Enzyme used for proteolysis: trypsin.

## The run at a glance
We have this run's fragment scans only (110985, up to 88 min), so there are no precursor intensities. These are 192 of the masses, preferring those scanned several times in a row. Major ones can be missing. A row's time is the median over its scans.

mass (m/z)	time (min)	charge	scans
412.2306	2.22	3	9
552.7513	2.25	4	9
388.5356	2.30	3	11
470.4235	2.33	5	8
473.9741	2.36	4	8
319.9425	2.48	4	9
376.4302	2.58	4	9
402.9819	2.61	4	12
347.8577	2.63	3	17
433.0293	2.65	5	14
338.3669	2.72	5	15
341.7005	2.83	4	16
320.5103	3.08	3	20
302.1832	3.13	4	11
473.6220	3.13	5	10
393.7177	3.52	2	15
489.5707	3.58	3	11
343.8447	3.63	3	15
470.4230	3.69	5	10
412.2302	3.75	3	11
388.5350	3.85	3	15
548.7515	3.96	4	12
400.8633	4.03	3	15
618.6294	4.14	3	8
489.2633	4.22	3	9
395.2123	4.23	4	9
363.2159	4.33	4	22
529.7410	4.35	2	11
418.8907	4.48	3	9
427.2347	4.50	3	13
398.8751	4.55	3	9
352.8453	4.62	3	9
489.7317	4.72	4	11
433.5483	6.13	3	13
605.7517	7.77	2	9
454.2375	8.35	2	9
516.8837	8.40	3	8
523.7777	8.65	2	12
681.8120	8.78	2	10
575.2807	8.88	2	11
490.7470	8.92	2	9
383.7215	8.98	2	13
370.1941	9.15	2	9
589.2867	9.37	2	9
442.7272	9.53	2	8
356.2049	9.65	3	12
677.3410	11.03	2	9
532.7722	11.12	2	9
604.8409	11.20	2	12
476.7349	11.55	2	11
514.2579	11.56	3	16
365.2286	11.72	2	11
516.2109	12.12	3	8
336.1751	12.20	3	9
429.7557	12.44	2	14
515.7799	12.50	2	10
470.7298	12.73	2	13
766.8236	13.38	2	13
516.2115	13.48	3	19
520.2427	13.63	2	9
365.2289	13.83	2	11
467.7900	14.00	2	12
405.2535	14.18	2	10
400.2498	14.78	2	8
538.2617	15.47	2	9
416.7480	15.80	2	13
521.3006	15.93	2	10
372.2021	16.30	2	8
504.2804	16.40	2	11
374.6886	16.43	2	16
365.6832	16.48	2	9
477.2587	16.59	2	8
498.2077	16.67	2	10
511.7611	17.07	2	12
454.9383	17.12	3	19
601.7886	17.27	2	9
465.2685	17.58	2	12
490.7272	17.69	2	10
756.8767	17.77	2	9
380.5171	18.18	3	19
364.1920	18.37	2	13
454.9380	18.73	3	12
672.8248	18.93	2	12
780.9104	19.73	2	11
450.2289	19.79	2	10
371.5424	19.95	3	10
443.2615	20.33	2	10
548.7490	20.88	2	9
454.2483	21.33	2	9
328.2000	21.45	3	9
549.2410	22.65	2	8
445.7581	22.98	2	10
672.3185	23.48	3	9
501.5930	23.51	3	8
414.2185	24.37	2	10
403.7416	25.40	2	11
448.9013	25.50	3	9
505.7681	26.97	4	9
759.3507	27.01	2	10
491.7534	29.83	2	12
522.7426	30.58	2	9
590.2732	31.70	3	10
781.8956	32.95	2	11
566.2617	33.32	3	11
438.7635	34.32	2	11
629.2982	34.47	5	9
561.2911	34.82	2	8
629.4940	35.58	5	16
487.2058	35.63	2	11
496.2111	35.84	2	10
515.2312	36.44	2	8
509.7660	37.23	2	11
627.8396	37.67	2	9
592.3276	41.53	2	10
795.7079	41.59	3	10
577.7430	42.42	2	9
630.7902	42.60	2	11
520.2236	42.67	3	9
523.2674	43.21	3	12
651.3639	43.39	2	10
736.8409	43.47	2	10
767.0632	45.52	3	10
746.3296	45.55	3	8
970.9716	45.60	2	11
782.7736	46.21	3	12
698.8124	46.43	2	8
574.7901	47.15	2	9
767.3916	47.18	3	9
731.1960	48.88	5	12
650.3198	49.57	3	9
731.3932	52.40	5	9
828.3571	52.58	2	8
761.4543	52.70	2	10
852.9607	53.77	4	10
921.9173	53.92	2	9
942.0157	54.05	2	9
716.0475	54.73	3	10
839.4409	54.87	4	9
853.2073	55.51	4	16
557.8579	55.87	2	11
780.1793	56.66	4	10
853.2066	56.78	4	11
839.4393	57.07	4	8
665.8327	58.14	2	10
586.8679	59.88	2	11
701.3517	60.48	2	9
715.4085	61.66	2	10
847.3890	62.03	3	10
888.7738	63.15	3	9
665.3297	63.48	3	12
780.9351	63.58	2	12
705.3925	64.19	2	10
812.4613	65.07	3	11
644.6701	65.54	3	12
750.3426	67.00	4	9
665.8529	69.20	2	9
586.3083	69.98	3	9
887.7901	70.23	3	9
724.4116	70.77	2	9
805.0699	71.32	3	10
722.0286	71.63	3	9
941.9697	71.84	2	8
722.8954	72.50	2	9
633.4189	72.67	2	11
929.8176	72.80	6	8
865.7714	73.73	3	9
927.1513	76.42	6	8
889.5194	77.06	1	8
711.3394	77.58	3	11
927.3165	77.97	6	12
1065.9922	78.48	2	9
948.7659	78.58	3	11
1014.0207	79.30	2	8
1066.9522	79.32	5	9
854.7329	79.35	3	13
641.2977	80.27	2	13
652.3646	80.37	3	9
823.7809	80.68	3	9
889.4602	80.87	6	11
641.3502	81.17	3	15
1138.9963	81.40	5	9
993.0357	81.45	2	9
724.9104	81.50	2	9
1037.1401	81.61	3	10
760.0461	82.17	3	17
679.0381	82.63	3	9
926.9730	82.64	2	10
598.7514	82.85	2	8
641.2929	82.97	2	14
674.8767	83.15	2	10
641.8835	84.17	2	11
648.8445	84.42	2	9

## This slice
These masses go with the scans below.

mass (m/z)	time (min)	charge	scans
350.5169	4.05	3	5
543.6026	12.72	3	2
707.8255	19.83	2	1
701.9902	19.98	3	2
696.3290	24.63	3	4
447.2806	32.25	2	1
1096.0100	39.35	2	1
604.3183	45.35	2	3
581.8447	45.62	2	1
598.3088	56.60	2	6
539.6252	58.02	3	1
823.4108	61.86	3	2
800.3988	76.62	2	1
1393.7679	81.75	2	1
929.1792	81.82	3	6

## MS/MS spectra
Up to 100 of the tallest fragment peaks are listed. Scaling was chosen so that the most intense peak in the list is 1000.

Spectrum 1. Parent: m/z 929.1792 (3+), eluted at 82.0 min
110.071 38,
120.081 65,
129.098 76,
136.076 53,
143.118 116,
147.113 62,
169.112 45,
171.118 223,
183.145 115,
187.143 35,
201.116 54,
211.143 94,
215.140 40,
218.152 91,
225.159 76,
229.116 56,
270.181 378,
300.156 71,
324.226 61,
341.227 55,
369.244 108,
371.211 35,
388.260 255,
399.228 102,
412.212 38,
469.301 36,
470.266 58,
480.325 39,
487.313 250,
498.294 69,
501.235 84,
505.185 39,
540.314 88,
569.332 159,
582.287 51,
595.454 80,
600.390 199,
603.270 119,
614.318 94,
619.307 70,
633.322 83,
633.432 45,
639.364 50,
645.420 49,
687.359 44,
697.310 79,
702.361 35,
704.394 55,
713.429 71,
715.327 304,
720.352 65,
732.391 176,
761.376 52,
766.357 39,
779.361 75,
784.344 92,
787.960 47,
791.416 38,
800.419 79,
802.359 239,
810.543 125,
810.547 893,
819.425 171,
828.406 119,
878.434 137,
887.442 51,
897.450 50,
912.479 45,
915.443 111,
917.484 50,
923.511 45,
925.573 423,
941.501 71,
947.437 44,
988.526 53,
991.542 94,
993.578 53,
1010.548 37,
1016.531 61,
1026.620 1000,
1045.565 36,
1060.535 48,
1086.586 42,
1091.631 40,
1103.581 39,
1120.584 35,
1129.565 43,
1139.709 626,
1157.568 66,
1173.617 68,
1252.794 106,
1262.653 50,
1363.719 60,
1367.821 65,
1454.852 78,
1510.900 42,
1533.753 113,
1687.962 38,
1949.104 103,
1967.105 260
Suggested sequence: GIVVEAYSPLGSGTSDIITDPIIVGLAK
Confidence: firm
Close rivals: none found
Ions assigned:
  147.11 y1 +K
  218.15 y2 +A
  388.26 y4 +GL
  810.54 y8
  925.57 y9 +D
  1026.62 y10 +T
  1139.71 y11 +I
  1252.79 y12 +I
  1367.82 y13 +D
  1454.85 y14 +S
  1967.11 y20
  270.18 b3 +GIV
  369.24 b4 +V
  498.29 b5 +E
  569.33 b6 +A
  732.39 b7 +Y
  819.43 b8 +S
  1086.59 b11 +PLG
  1173.62 b12 +S
  1533.75 b16
  1949.10 y20-H2O
  143.12 a2
  704.39 a7
  923.51 precursor-NH3+++
  187.14 internal IT-CO
  211.14 internal PL
  215.14 internal IT
  300.16 internal VEA
  324.23 internal PII
  136.08 Y immonium

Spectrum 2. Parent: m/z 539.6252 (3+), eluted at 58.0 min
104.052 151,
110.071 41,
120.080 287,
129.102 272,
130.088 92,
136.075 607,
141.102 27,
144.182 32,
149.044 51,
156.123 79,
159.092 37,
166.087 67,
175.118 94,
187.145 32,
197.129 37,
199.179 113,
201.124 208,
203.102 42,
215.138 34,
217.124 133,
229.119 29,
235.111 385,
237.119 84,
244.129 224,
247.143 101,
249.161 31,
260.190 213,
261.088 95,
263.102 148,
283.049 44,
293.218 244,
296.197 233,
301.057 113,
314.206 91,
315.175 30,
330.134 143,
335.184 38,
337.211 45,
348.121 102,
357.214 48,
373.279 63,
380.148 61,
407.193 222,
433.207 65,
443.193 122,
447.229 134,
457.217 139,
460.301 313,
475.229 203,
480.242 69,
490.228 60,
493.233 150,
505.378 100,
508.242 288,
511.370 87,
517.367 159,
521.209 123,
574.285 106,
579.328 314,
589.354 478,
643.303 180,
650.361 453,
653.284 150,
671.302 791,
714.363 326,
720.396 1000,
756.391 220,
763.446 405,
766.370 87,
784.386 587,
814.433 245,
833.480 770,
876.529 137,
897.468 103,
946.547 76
Suggested sequence: KDTYYILMESLIK
Confidence: firm
Close rivals: none found
Ions assigned:
  373.28 y3 +LIK
  187.15 y3++
  589.35 y5 +ES
  720.40 y6 +M
  833.48 y7 +L
  244.13 b2 +KD
  508.24 b4 +TY
  671.30 b5 +Y
  784.39 b6 +I
  897.47 b7 +L
  129.10 y1-H2O
  130.09 y1-NH3
  490.23 b4-H2O
  653.28 b5-H2O
  766.37 b6-H2O
  480.24 a4
  643.30 a5
  756.39 a6
  201.12 internal SL
  261.09 internal ME
  296.20 internal SLI-H2O
  314.21 internal SLI
  348.12 internal MES
  380.15 internal DTY
  104.05 M immonium
  136.08 Y immonium

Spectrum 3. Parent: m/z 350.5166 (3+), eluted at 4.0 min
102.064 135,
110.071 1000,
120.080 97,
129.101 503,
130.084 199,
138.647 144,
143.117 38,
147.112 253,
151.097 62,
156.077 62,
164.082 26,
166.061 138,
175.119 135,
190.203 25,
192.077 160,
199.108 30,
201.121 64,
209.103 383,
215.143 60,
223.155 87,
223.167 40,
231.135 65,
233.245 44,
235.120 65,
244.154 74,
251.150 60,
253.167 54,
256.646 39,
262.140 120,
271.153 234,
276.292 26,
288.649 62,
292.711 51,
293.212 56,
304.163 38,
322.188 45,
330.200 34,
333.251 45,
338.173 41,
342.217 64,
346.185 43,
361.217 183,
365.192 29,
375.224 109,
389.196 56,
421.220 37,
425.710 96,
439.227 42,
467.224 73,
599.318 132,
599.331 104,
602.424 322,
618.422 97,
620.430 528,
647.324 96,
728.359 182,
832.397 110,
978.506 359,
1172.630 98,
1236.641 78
Suggested sequence: AHIESHLDK
Confidence: firm
Close rivals: none found
Ions assigned:
  147.11 y1 +K
  262.14 y2 +D
  375.22 y3 +L
  256.65 y4++ +H
  599.32 y5 +S
  728.36 y6 +E
  421.22 y7++ +I
  978.51 y8 +H
  209.10 b2 +AH
  322.19 b3 +I
  129.10 y1-H2O
  130.08 y1-NH3
  467.22 internal HIES
  110.07 H immonium

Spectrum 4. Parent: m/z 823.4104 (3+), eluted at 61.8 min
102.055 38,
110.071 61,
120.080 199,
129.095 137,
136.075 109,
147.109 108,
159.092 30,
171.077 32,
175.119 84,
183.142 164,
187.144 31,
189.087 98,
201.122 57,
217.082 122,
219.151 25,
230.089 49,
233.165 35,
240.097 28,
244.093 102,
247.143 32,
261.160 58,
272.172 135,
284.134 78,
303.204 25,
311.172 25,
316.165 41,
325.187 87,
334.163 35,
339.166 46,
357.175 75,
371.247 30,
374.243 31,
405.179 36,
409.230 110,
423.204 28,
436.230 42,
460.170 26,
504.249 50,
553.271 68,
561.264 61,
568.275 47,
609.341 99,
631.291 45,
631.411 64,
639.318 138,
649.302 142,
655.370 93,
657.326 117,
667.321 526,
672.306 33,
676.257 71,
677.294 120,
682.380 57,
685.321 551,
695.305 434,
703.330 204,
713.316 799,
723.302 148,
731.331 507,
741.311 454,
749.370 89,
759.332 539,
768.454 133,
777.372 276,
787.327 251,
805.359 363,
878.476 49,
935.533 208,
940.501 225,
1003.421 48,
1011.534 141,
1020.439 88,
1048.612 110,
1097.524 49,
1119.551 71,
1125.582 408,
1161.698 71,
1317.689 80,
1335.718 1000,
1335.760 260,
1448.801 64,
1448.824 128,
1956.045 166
Suggested sequence: SENEGFEQVIPINAGDLFVHPR
Confidence: firm
Close rivals: none found
Ions assigned:
  175.12 y1 +R
  272.17 y2 +P
  409.23 y3 +H
  655.37 y5 +FV
  768.45 y6 +L
  940.50 y8 +GD
  1011.53 y9 +A
  1125.58 y10 +N
  1335.72 y12 +PI
  1448.80 y13 +I
  217.08 b2 +SE
  460.17 b4 +NE
  189.09 a2
  244.09 internal AGD
  325.19 internal PIN
  339.17 internal EQV-H2O
  357.18 internal EQV
  405.18 internal FEQ
  504.25 internal FEQV
  568.28 internal PINAGD
  102.06 E immonium
  110.07 H immonium
  120.08 F immonium

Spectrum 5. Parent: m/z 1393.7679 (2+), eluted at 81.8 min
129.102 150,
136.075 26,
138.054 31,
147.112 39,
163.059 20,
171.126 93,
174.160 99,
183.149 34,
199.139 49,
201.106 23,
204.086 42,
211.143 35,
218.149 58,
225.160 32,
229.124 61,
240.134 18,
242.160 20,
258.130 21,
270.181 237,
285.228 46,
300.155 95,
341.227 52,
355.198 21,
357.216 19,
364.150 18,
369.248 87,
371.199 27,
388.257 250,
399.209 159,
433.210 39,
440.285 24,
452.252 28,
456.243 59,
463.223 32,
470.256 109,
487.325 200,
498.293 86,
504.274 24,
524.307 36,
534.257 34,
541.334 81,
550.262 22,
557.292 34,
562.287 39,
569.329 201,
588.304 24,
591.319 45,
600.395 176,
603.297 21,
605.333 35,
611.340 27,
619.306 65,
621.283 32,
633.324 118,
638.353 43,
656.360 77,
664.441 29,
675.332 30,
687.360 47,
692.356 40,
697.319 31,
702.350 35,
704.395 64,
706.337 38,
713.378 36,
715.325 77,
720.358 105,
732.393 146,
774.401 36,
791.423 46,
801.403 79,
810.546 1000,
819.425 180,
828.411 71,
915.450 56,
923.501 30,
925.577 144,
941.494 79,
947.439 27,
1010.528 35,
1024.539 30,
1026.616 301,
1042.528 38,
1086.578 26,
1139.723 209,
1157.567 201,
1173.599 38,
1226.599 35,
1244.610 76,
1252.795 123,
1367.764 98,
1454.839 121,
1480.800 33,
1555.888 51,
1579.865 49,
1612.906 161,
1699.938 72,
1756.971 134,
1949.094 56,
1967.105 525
Suggested sequence: GIVVEAYSPLGSGTSDIITDPIIVGLAK with an M+1 precursor
Confidence: firm
Close rivals: none found
Ions assigned:
  147.11 y1 +K
  218.15 y2 +A
  388.26 y4 +GL
  487.33 y5 +V
  810.55 y8 +PII
  925.58 y9 +D
  1026.62 y10 +T
  1139.72 y11 +I
  1252.80 y12 +I
  1454.84 y14 +SD
  1555.89 y15 +T
  1612.91 y16 +G
  1699.94 y17 +S
  1756.97 y18 +G
  1967.11 y20 +PL
  270.18 b3 +GIV
  369.25 b4 +V
  498.29 b5 +E
  569.33 b6 +A
  732.39 b7 +Y
  819.43 b8 +S
  1086.58 b11 +PLG
  1173.60 b12 +S
  129.10 y1-H2O
  1949.09 y20-H2O
  801.40 b8-H2O
  541.33 a6
  704.40 a7
  183.15 internal PL-CO
  211.14 internal PL
  300.16 internal VEA
  355.20 internal SPLG
  364.15 internal EAY
  136.08 Y immonium

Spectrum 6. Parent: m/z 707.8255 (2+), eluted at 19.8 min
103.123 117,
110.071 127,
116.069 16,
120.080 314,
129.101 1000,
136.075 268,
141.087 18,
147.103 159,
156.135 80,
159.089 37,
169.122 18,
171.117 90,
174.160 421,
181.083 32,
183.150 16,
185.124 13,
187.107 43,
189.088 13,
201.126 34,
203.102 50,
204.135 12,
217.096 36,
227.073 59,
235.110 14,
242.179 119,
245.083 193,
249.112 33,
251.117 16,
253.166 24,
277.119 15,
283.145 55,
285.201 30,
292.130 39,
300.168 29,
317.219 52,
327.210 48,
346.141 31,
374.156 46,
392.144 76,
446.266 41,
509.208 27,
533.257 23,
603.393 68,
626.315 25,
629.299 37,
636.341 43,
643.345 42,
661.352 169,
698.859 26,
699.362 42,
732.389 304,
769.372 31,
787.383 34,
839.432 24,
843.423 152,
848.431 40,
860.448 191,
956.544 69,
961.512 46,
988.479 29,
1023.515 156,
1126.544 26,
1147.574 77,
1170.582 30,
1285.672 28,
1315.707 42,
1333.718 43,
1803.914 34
Suggested sequence: EDFYQASQEGIK
Confidence: firm
Close rivals: none found
Ions assigned:
  317.22 y3 +GIK
  446.27 y4 +E
  661.35 y6 +SQ
  732.39 y7 +A
  860.45 y8 +Q
  1023.52 y9 +Y
  1170.58 y10 +F
  392.14 b3 +EDF
  129.10 y1-H2O
  643.35 y6-H2O
  843.42 y8-NH3
  120.08 F immonium
  136.08 Y immonium

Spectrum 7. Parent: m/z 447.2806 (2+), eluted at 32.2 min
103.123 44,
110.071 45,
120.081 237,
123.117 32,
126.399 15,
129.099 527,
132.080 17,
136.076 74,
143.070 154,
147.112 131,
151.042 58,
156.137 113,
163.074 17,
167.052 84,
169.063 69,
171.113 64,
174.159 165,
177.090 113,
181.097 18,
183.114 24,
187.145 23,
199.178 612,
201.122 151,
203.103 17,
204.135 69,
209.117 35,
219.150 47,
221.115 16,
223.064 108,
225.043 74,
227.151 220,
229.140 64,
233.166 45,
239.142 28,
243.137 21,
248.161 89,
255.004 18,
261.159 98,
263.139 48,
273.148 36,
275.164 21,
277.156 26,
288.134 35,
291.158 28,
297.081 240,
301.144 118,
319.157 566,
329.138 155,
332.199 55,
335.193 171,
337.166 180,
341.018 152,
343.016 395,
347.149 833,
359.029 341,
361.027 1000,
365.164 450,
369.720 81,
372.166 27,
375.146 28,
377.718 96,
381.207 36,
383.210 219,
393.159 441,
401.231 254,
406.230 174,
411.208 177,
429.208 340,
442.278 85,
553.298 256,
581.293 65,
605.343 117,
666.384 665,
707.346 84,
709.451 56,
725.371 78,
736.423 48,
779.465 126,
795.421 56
Suggested sequence: IIIFASTK with an M+1 precursor
Confidence: firm
Close rivals: none found
Ions assigned:
  147.11 y1 +K
  248.16 y2 +T
  335.19 y3 +S
  406.23 y4 +A
  553.30 y5 +F
  277.16 y5++
  666.38 y6 +I
  779.47 y7 +I
  199.18 a2
  332.20 internal IFA
  120.08 F immonium

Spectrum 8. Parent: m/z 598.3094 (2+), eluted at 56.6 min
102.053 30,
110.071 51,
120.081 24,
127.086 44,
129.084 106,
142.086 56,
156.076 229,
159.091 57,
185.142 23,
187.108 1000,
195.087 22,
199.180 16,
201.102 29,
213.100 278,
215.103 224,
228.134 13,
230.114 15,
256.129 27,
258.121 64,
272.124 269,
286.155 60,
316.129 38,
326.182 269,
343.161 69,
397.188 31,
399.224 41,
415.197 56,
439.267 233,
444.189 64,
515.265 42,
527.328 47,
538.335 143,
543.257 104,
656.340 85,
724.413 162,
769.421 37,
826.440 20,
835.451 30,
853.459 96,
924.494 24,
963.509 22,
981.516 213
Suggested sequence: DVGAEWVILGH
Confidence: firm
Close rivals: none found
Ions assigned:
  156.08 y1 +H
  213.10 y2 +G
  326.18 y3 +L
  439.27 y4 +I
  538.34 y5 +V
  724.41 y6 +W
  853.46 y7 +E
  924.49 y8 +A
  981.52 y9 +G
  215.10 b2 +DV
  272.12 b3 +G
  343.16 b4 +A
  195.09 y2-H2O
  835.45 y7-H2O
  963.51 y9-H2O
  187.11 a2
  228.13 internal VGA
  286.16 internal WV
  316.13 internal EW
  397.19 internal EWV-H2O
  415.20 internal EWV
  444.19 internal GAEW
  110.07 H immonium
  159.09 W immonium

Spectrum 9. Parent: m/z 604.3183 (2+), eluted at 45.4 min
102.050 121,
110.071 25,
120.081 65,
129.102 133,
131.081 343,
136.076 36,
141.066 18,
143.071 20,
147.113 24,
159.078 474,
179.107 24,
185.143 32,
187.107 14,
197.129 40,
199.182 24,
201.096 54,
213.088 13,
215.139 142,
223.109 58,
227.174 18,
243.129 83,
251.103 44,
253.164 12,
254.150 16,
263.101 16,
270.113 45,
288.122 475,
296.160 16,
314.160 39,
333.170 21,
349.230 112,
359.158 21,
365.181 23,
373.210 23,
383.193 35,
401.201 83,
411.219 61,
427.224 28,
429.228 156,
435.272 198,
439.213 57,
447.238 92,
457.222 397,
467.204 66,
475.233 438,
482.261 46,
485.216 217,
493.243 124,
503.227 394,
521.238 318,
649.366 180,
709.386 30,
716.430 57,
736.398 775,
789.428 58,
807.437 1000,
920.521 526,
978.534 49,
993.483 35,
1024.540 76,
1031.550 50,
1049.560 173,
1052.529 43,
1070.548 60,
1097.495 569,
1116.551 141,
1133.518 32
Suggested sequence: SAELASVDFLR
Confidence: firm
Close rivals: none found
Ions assigned:
  435.27 y3 +FLR
  649.37 y5 +VD
  736.40 y6 +S
  807.44 y7 +A
  920.52 y8 +L
  1049.56 y9 +E
  159.08 b2 +SA
  288.12 b3 +E
  401.20 b4 +L
  789.43 y7-H2O
  1031.55 y9-H2O
  141.07 b2-H2O
  270.11 b3-H2O
  383.19 b4-H2O
  131.08 a2
  373.21 a4
  187.11 internal SV
  263.10 internal DF
  120.08 F immonium

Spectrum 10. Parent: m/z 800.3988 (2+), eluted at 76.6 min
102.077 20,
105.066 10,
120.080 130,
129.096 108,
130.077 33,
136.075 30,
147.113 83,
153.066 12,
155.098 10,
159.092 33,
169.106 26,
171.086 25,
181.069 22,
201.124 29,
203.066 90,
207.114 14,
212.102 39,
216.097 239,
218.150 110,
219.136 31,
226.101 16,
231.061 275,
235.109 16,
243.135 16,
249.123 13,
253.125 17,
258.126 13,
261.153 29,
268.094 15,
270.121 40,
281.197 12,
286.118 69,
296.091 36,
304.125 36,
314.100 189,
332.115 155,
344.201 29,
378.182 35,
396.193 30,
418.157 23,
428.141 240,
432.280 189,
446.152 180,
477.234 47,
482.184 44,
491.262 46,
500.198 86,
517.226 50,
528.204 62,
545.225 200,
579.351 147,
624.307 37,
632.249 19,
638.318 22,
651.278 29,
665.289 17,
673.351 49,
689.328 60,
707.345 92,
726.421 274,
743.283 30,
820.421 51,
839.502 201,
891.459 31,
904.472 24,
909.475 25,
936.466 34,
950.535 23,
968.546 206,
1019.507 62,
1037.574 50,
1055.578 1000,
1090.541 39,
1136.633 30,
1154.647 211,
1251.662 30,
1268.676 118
Suggested sequence: DDTNVSEIFFTLAK
Confidence: firm
Close rivals: none found
Ions assigned:
  147.11 y1 +K
  218.15 y2 +A
  432.28 y4 +TL
  579.35 y5 +F
  726.42 y6 +F
  839.50 y7 +I
  968.55 y8 +E
  1055.58 y9 +S
  1154.65 y10 +V
  1268.68 y11 +N
  231.06 b2 +DD
  446.15 b4 +TN
  545.23 b5 +V
  632.25 b6 +S
  201.12 y2-NH3
  950.54 y8-H2O
  1037.57 y9-H2O
  1136.63 y10-H2O
  1251.66 y11-NH3
  314.10 b3-H2O
  428.14 b4-H2O
  743.28 b7-H2O
  203.07 a2
  418.16 a4
  517.23 a5
  216.10 internal TN
  243.14 internal EI
  249.12 internal FT
  378.18 internal FFT-H2O
  396.19 internal FFT
  477.23 internal SEIF
  120.08 F immonium

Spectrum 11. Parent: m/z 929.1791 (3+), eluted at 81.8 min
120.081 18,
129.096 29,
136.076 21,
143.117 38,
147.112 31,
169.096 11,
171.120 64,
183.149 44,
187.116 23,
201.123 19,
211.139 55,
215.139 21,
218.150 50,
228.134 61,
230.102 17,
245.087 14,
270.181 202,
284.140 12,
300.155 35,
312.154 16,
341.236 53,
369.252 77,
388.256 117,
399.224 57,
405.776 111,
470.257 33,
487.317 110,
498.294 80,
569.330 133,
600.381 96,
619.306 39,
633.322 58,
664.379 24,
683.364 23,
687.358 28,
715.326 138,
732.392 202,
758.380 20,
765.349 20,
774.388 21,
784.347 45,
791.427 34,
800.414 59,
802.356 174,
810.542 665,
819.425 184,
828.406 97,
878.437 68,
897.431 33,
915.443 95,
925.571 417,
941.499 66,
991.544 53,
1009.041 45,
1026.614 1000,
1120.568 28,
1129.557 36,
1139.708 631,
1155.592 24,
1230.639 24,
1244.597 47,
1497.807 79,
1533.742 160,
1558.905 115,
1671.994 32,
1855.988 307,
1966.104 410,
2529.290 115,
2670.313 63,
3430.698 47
Same precursor as scan 1 and at about the same time. Recurring here: scan 1's b16, y1, y2, y4, y8, y9, y10 and y11.
Suggested sequence: GIVVEAYSPLGSGTSDIITDPIIVGLAK
Confidence: firm
Close rivals: none found
Ions assigned:
  147.11 y1 +K
  218.15 y2 +A
  388.26 y4 +GL
  810.54 y8
  405.78 y8++
  925.57 y9 +D
  1026.61 y10 +T
  1139.71 y11 +I
  270.18 b3 +GIV
  369.25 b4 +V
  498.29 b5 +E
  569.33 b6 +A
  732.39 b7 +Y
  819.43 b8 +S
  1230.64 b13
  1533.74 b16 +TSD
  201.12 y2-NH3
  1155.59 b12-H2O
  143.12 a2
  791.43 a8
  215.14 internal IT
  300.16 internal VEA
  399.22 internal VVEA
  136.08 Y immonium

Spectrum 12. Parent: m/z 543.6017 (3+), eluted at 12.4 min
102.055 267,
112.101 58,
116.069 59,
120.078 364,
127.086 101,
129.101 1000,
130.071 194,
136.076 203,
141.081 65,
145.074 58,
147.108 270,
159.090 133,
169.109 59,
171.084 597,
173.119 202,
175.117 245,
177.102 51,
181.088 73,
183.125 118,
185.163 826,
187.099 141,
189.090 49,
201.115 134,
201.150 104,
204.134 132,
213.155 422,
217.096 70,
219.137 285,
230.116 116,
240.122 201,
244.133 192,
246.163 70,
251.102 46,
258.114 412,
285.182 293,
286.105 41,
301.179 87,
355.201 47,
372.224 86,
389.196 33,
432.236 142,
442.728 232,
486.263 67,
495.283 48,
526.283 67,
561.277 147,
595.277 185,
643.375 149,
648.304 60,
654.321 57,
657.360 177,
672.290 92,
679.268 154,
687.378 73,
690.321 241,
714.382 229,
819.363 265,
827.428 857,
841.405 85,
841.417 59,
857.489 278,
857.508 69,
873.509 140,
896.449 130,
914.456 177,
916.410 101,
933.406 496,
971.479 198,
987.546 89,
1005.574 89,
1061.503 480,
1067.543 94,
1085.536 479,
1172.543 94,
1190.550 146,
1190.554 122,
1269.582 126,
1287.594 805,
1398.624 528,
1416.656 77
Suggested sequence: VLEPEKNEEEWAR
Confidence: firm
Close rivals: none found
Ions assigned:
  175.12 y1 +R
  432.24 y3 +WA
  561.28 y4 +E
  690.32 y5 +E
  819.36 y6 +E
  933.41 y7 +N
  1061.50 y8 +K
  1190.55 y9 +E
  1287.59 y10 +P
  1416.66 y11 +E
  1172.54 y9-H2O
  1269.58 y10-H2O
  1398.62 y11-H2O
  185.16 a2
  102.06 E immonium
  159.09 W immonium

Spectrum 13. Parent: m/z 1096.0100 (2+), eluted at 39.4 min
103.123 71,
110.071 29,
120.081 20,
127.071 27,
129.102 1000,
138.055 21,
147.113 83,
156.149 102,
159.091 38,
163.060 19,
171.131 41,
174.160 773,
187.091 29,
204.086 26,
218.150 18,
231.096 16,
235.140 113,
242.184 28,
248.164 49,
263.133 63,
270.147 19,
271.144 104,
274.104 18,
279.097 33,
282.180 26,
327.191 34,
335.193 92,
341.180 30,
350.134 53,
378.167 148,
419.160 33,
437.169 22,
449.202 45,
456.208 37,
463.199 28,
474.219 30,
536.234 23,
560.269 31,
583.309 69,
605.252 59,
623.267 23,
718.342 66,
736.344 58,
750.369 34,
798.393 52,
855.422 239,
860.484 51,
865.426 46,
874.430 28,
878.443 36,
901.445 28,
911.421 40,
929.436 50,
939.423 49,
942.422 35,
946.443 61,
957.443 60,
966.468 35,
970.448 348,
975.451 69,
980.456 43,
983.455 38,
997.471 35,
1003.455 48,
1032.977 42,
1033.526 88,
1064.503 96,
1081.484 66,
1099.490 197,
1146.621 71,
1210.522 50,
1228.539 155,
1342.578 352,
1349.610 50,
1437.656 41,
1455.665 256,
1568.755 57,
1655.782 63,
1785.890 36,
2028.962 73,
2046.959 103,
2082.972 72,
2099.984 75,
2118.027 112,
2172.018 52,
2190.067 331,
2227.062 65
Suggested sequence: VYDASSLLNEEN(deam)GNTTFSTK
Confidence: firm
Close rivals: none found
Ions assigned:
  147.11 y1 +K
  248.16 y2 +T
  335.19 y3 +S
  583.31 y5 +TF
  798.39 y7 +NT
  855.42 y8 +G
  970.45 y9 +N(deam)
  1099.49 y10 +E
  1228.54 y11 +E
  1342.58 y12 +N
  1455.67 y13 +L
  1568.76 y14 +L
  1655.78 y15 +S
  378.17 b3 +VYD
  449.20 b4 +A
  536.23 b5 +S
  623.27 b6 +S
  736.34 b7 +L
  129.10 y1-H2O
  1081.48 y10-H2O
  1210.52 y11-H2O
  1437.66 y13-H2O
  605.25 b6-H2O
  718.34 b7-H2O
  946.44 b9-NH3
  235.14 a2
  274.10 internal DAS
  350.13 internal YDA
  437.17 internal YDAS
  120.08 F immonium

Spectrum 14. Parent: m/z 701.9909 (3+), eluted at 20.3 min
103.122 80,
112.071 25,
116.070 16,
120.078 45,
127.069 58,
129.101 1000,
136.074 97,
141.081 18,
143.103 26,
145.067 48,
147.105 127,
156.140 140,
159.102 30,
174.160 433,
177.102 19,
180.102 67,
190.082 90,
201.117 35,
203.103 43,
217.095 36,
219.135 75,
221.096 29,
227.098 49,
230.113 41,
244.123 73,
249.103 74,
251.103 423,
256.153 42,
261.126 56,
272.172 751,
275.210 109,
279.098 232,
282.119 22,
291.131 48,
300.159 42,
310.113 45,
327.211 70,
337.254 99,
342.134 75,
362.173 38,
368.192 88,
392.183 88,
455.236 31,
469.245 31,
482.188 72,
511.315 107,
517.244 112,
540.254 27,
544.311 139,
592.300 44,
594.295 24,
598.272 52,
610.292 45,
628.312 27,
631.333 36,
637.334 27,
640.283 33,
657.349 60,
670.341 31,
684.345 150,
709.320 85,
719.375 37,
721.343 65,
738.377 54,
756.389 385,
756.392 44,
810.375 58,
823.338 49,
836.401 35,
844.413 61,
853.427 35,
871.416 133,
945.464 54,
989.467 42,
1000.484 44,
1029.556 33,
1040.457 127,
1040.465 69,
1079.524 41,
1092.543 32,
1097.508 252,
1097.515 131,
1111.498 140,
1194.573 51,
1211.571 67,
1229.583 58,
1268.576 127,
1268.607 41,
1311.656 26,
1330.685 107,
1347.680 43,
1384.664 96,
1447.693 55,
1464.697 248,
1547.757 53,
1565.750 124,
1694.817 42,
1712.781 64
Suggested sequence: DYIM(ox)TPVGNPEDPDGPN(deam)KK
Confidence: good
Close rivals: none found
Ions assigned:
  275.21 y2 +KK
  544.31 y5 +GPN(deam)
  756.39 y7 +PD
  871.42 y8 +D
  1097.51 y10 +PE
  1211.57 y11 +N
  1268.58 y12 +G
  1464.70 y14 +PV
  1565.75 y15 +T
  1712.78 y16 +M(ox)
  279.10 b2 +DY
  392.18 b3 +I
  836.40 b7
  129.10 y1-H2O
  738.38 y7-H2O
  540.25 y10-H2O++
  1447.69 y14-NH3
  1547.76 y15-H2O
  251.10 a2
  362.17 internal IM(ox)T
  368.19 internal PVGN
  482.19 internal PDGPN(deam)
  136.07 Y immonium

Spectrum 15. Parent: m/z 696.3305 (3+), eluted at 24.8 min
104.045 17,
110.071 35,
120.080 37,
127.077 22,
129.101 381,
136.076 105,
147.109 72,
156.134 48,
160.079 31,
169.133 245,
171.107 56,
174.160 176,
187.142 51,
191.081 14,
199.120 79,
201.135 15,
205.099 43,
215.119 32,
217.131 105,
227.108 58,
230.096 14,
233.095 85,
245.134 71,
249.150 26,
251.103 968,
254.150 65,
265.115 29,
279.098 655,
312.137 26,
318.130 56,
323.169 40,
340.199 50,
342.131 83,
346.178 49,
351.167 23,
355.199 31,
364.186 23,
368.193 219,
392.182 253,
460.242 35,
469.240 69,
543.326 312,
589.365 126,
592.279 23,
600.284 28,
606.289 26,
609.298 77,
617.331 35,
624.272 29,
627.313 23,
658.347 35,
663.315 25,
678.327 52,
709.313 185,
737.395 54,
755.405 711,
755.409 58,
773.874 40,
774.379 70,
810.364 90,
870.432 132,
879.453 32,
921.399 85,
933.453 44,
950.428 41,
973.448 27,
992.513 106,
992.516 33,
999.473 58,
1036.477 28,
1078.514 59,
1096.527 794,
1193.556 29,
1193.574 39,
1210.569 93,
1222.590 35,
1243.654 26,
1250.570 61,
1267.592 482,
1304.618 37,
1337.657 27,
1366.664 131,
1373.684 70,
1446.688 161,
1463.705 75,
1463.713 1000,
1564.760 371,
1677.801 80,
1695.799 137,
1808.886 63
Relative to scan 14, the neutral mass is about 16.98 Da lighter. Shared peaks include scan 14's b2 and b3. Moved by the same mass: scan 14's y16 to 1695.80.
Suggested sequence: DYIMTPVGNPEDPDGPNKK
Confidence: firm
Close rivals: none found
Ions assigned:
  543.33 y5
  658.35 y6 +D
  755.41 y7 +P
  870.43 y8 +D
  999.47 y9 +E
  1096.53 y10 +P
  1210.57 y11 +N
  1267.59 y12 +G
  1366.66 y13 +V
  1463.71 y14 +P
  1564.76 y15 +T
  1695.80 y16 +M
  1808.89 y17 +I
  279.10 b2 +DY
  392.18 b3 +I
  624.27 b5 +MT
  129.10 y1-H2O
  737.40 y7-H2O
  1078.51 y10-H2O
  1250.57 y12-NH3
  1446.69 y14-NH3
  773.87 y15-H2O++
  1677.80 y16-H2O
  973.45 b9-H2O
  251.10 a2
  364.19 a3
  205.10 internal MT-CO
  233.10 internal MT
  245.13 internal IM
  254.15 internal PVG
  340.20 internal PNK
  342.13 internal PED
  346.18 internal IMT
  355.20 internal TPVG
  368.19 internal PVGN
  609.30 internal PDGPNK
  136.08 Y immonium
  774.38 y15-H2O++ M+1

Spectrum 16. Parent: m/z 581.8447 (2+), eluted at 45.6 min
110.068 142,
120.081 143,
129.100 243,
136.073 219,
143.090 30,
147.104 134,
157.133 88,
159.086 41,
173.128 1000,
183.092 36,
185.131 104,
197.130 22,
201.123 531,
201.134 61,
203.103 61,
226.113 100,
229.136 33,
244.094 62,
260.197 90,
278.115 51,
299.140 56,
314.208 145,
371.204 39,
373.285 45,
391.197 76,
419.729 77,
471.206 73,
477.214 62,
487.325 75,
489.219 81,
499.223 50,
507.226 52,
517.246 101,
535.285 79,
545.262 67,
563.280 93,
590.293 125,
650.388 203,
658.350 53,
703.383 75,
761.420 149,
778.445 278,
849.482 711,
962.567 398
Suggested sequence: SLLAQYNILK
Confidence: firm
Close rivals: none found
Ions assigned:
  260.20 y2 +LK
  373.29 y3 +I
  487.33 y4 +N
  650.39 y5 +Y
  778.45 y6 +Q
  849.48 y7 +A
  962.57 y8 +L
  201.12 b2 +SL
  314.21 b3 +L
  761.42 y6-NH3
  658.35 b6-H2O
  173.13 a2
  278.12 internal YN
  391.20 internal YNI
  136.07 Y immonium

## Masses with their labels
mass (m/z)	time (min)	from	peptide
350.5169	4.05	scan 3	AHIESHLDK
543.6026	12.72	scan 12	VLEPEKNEEEWAR
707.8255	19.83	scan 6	EDFYQASQEGIK
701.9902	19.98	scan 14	DYIM(ox)TPVGNPEDPDGPN(deam)KK
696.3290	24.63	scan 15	DYIMTPVGNPEDPDGPNKK
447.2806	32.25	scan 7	IIIFASTK with an M+1 precursor
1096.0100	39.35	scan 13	VYDASSLLNEEN(deam)GNTTFSTK
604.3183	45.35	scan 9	SAELASVDFLR
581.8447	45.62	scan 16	SLLAQYNILK
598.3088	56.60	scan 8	DVGAEWVILGH
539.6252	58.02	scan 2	KDTYYILMESLIK
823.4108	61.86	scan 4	SENEGFEQVIPINAGDLFVHPR
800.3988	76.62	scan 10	DDTNVSEIFFTLAK
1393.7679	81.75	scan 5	GIVVEAYSPLGSGTSDIITDPIIVGLAK with an M+1 precursor
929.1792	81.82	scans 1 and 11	GIVVEAYSPLGSGTSDIITDPIIVGLAK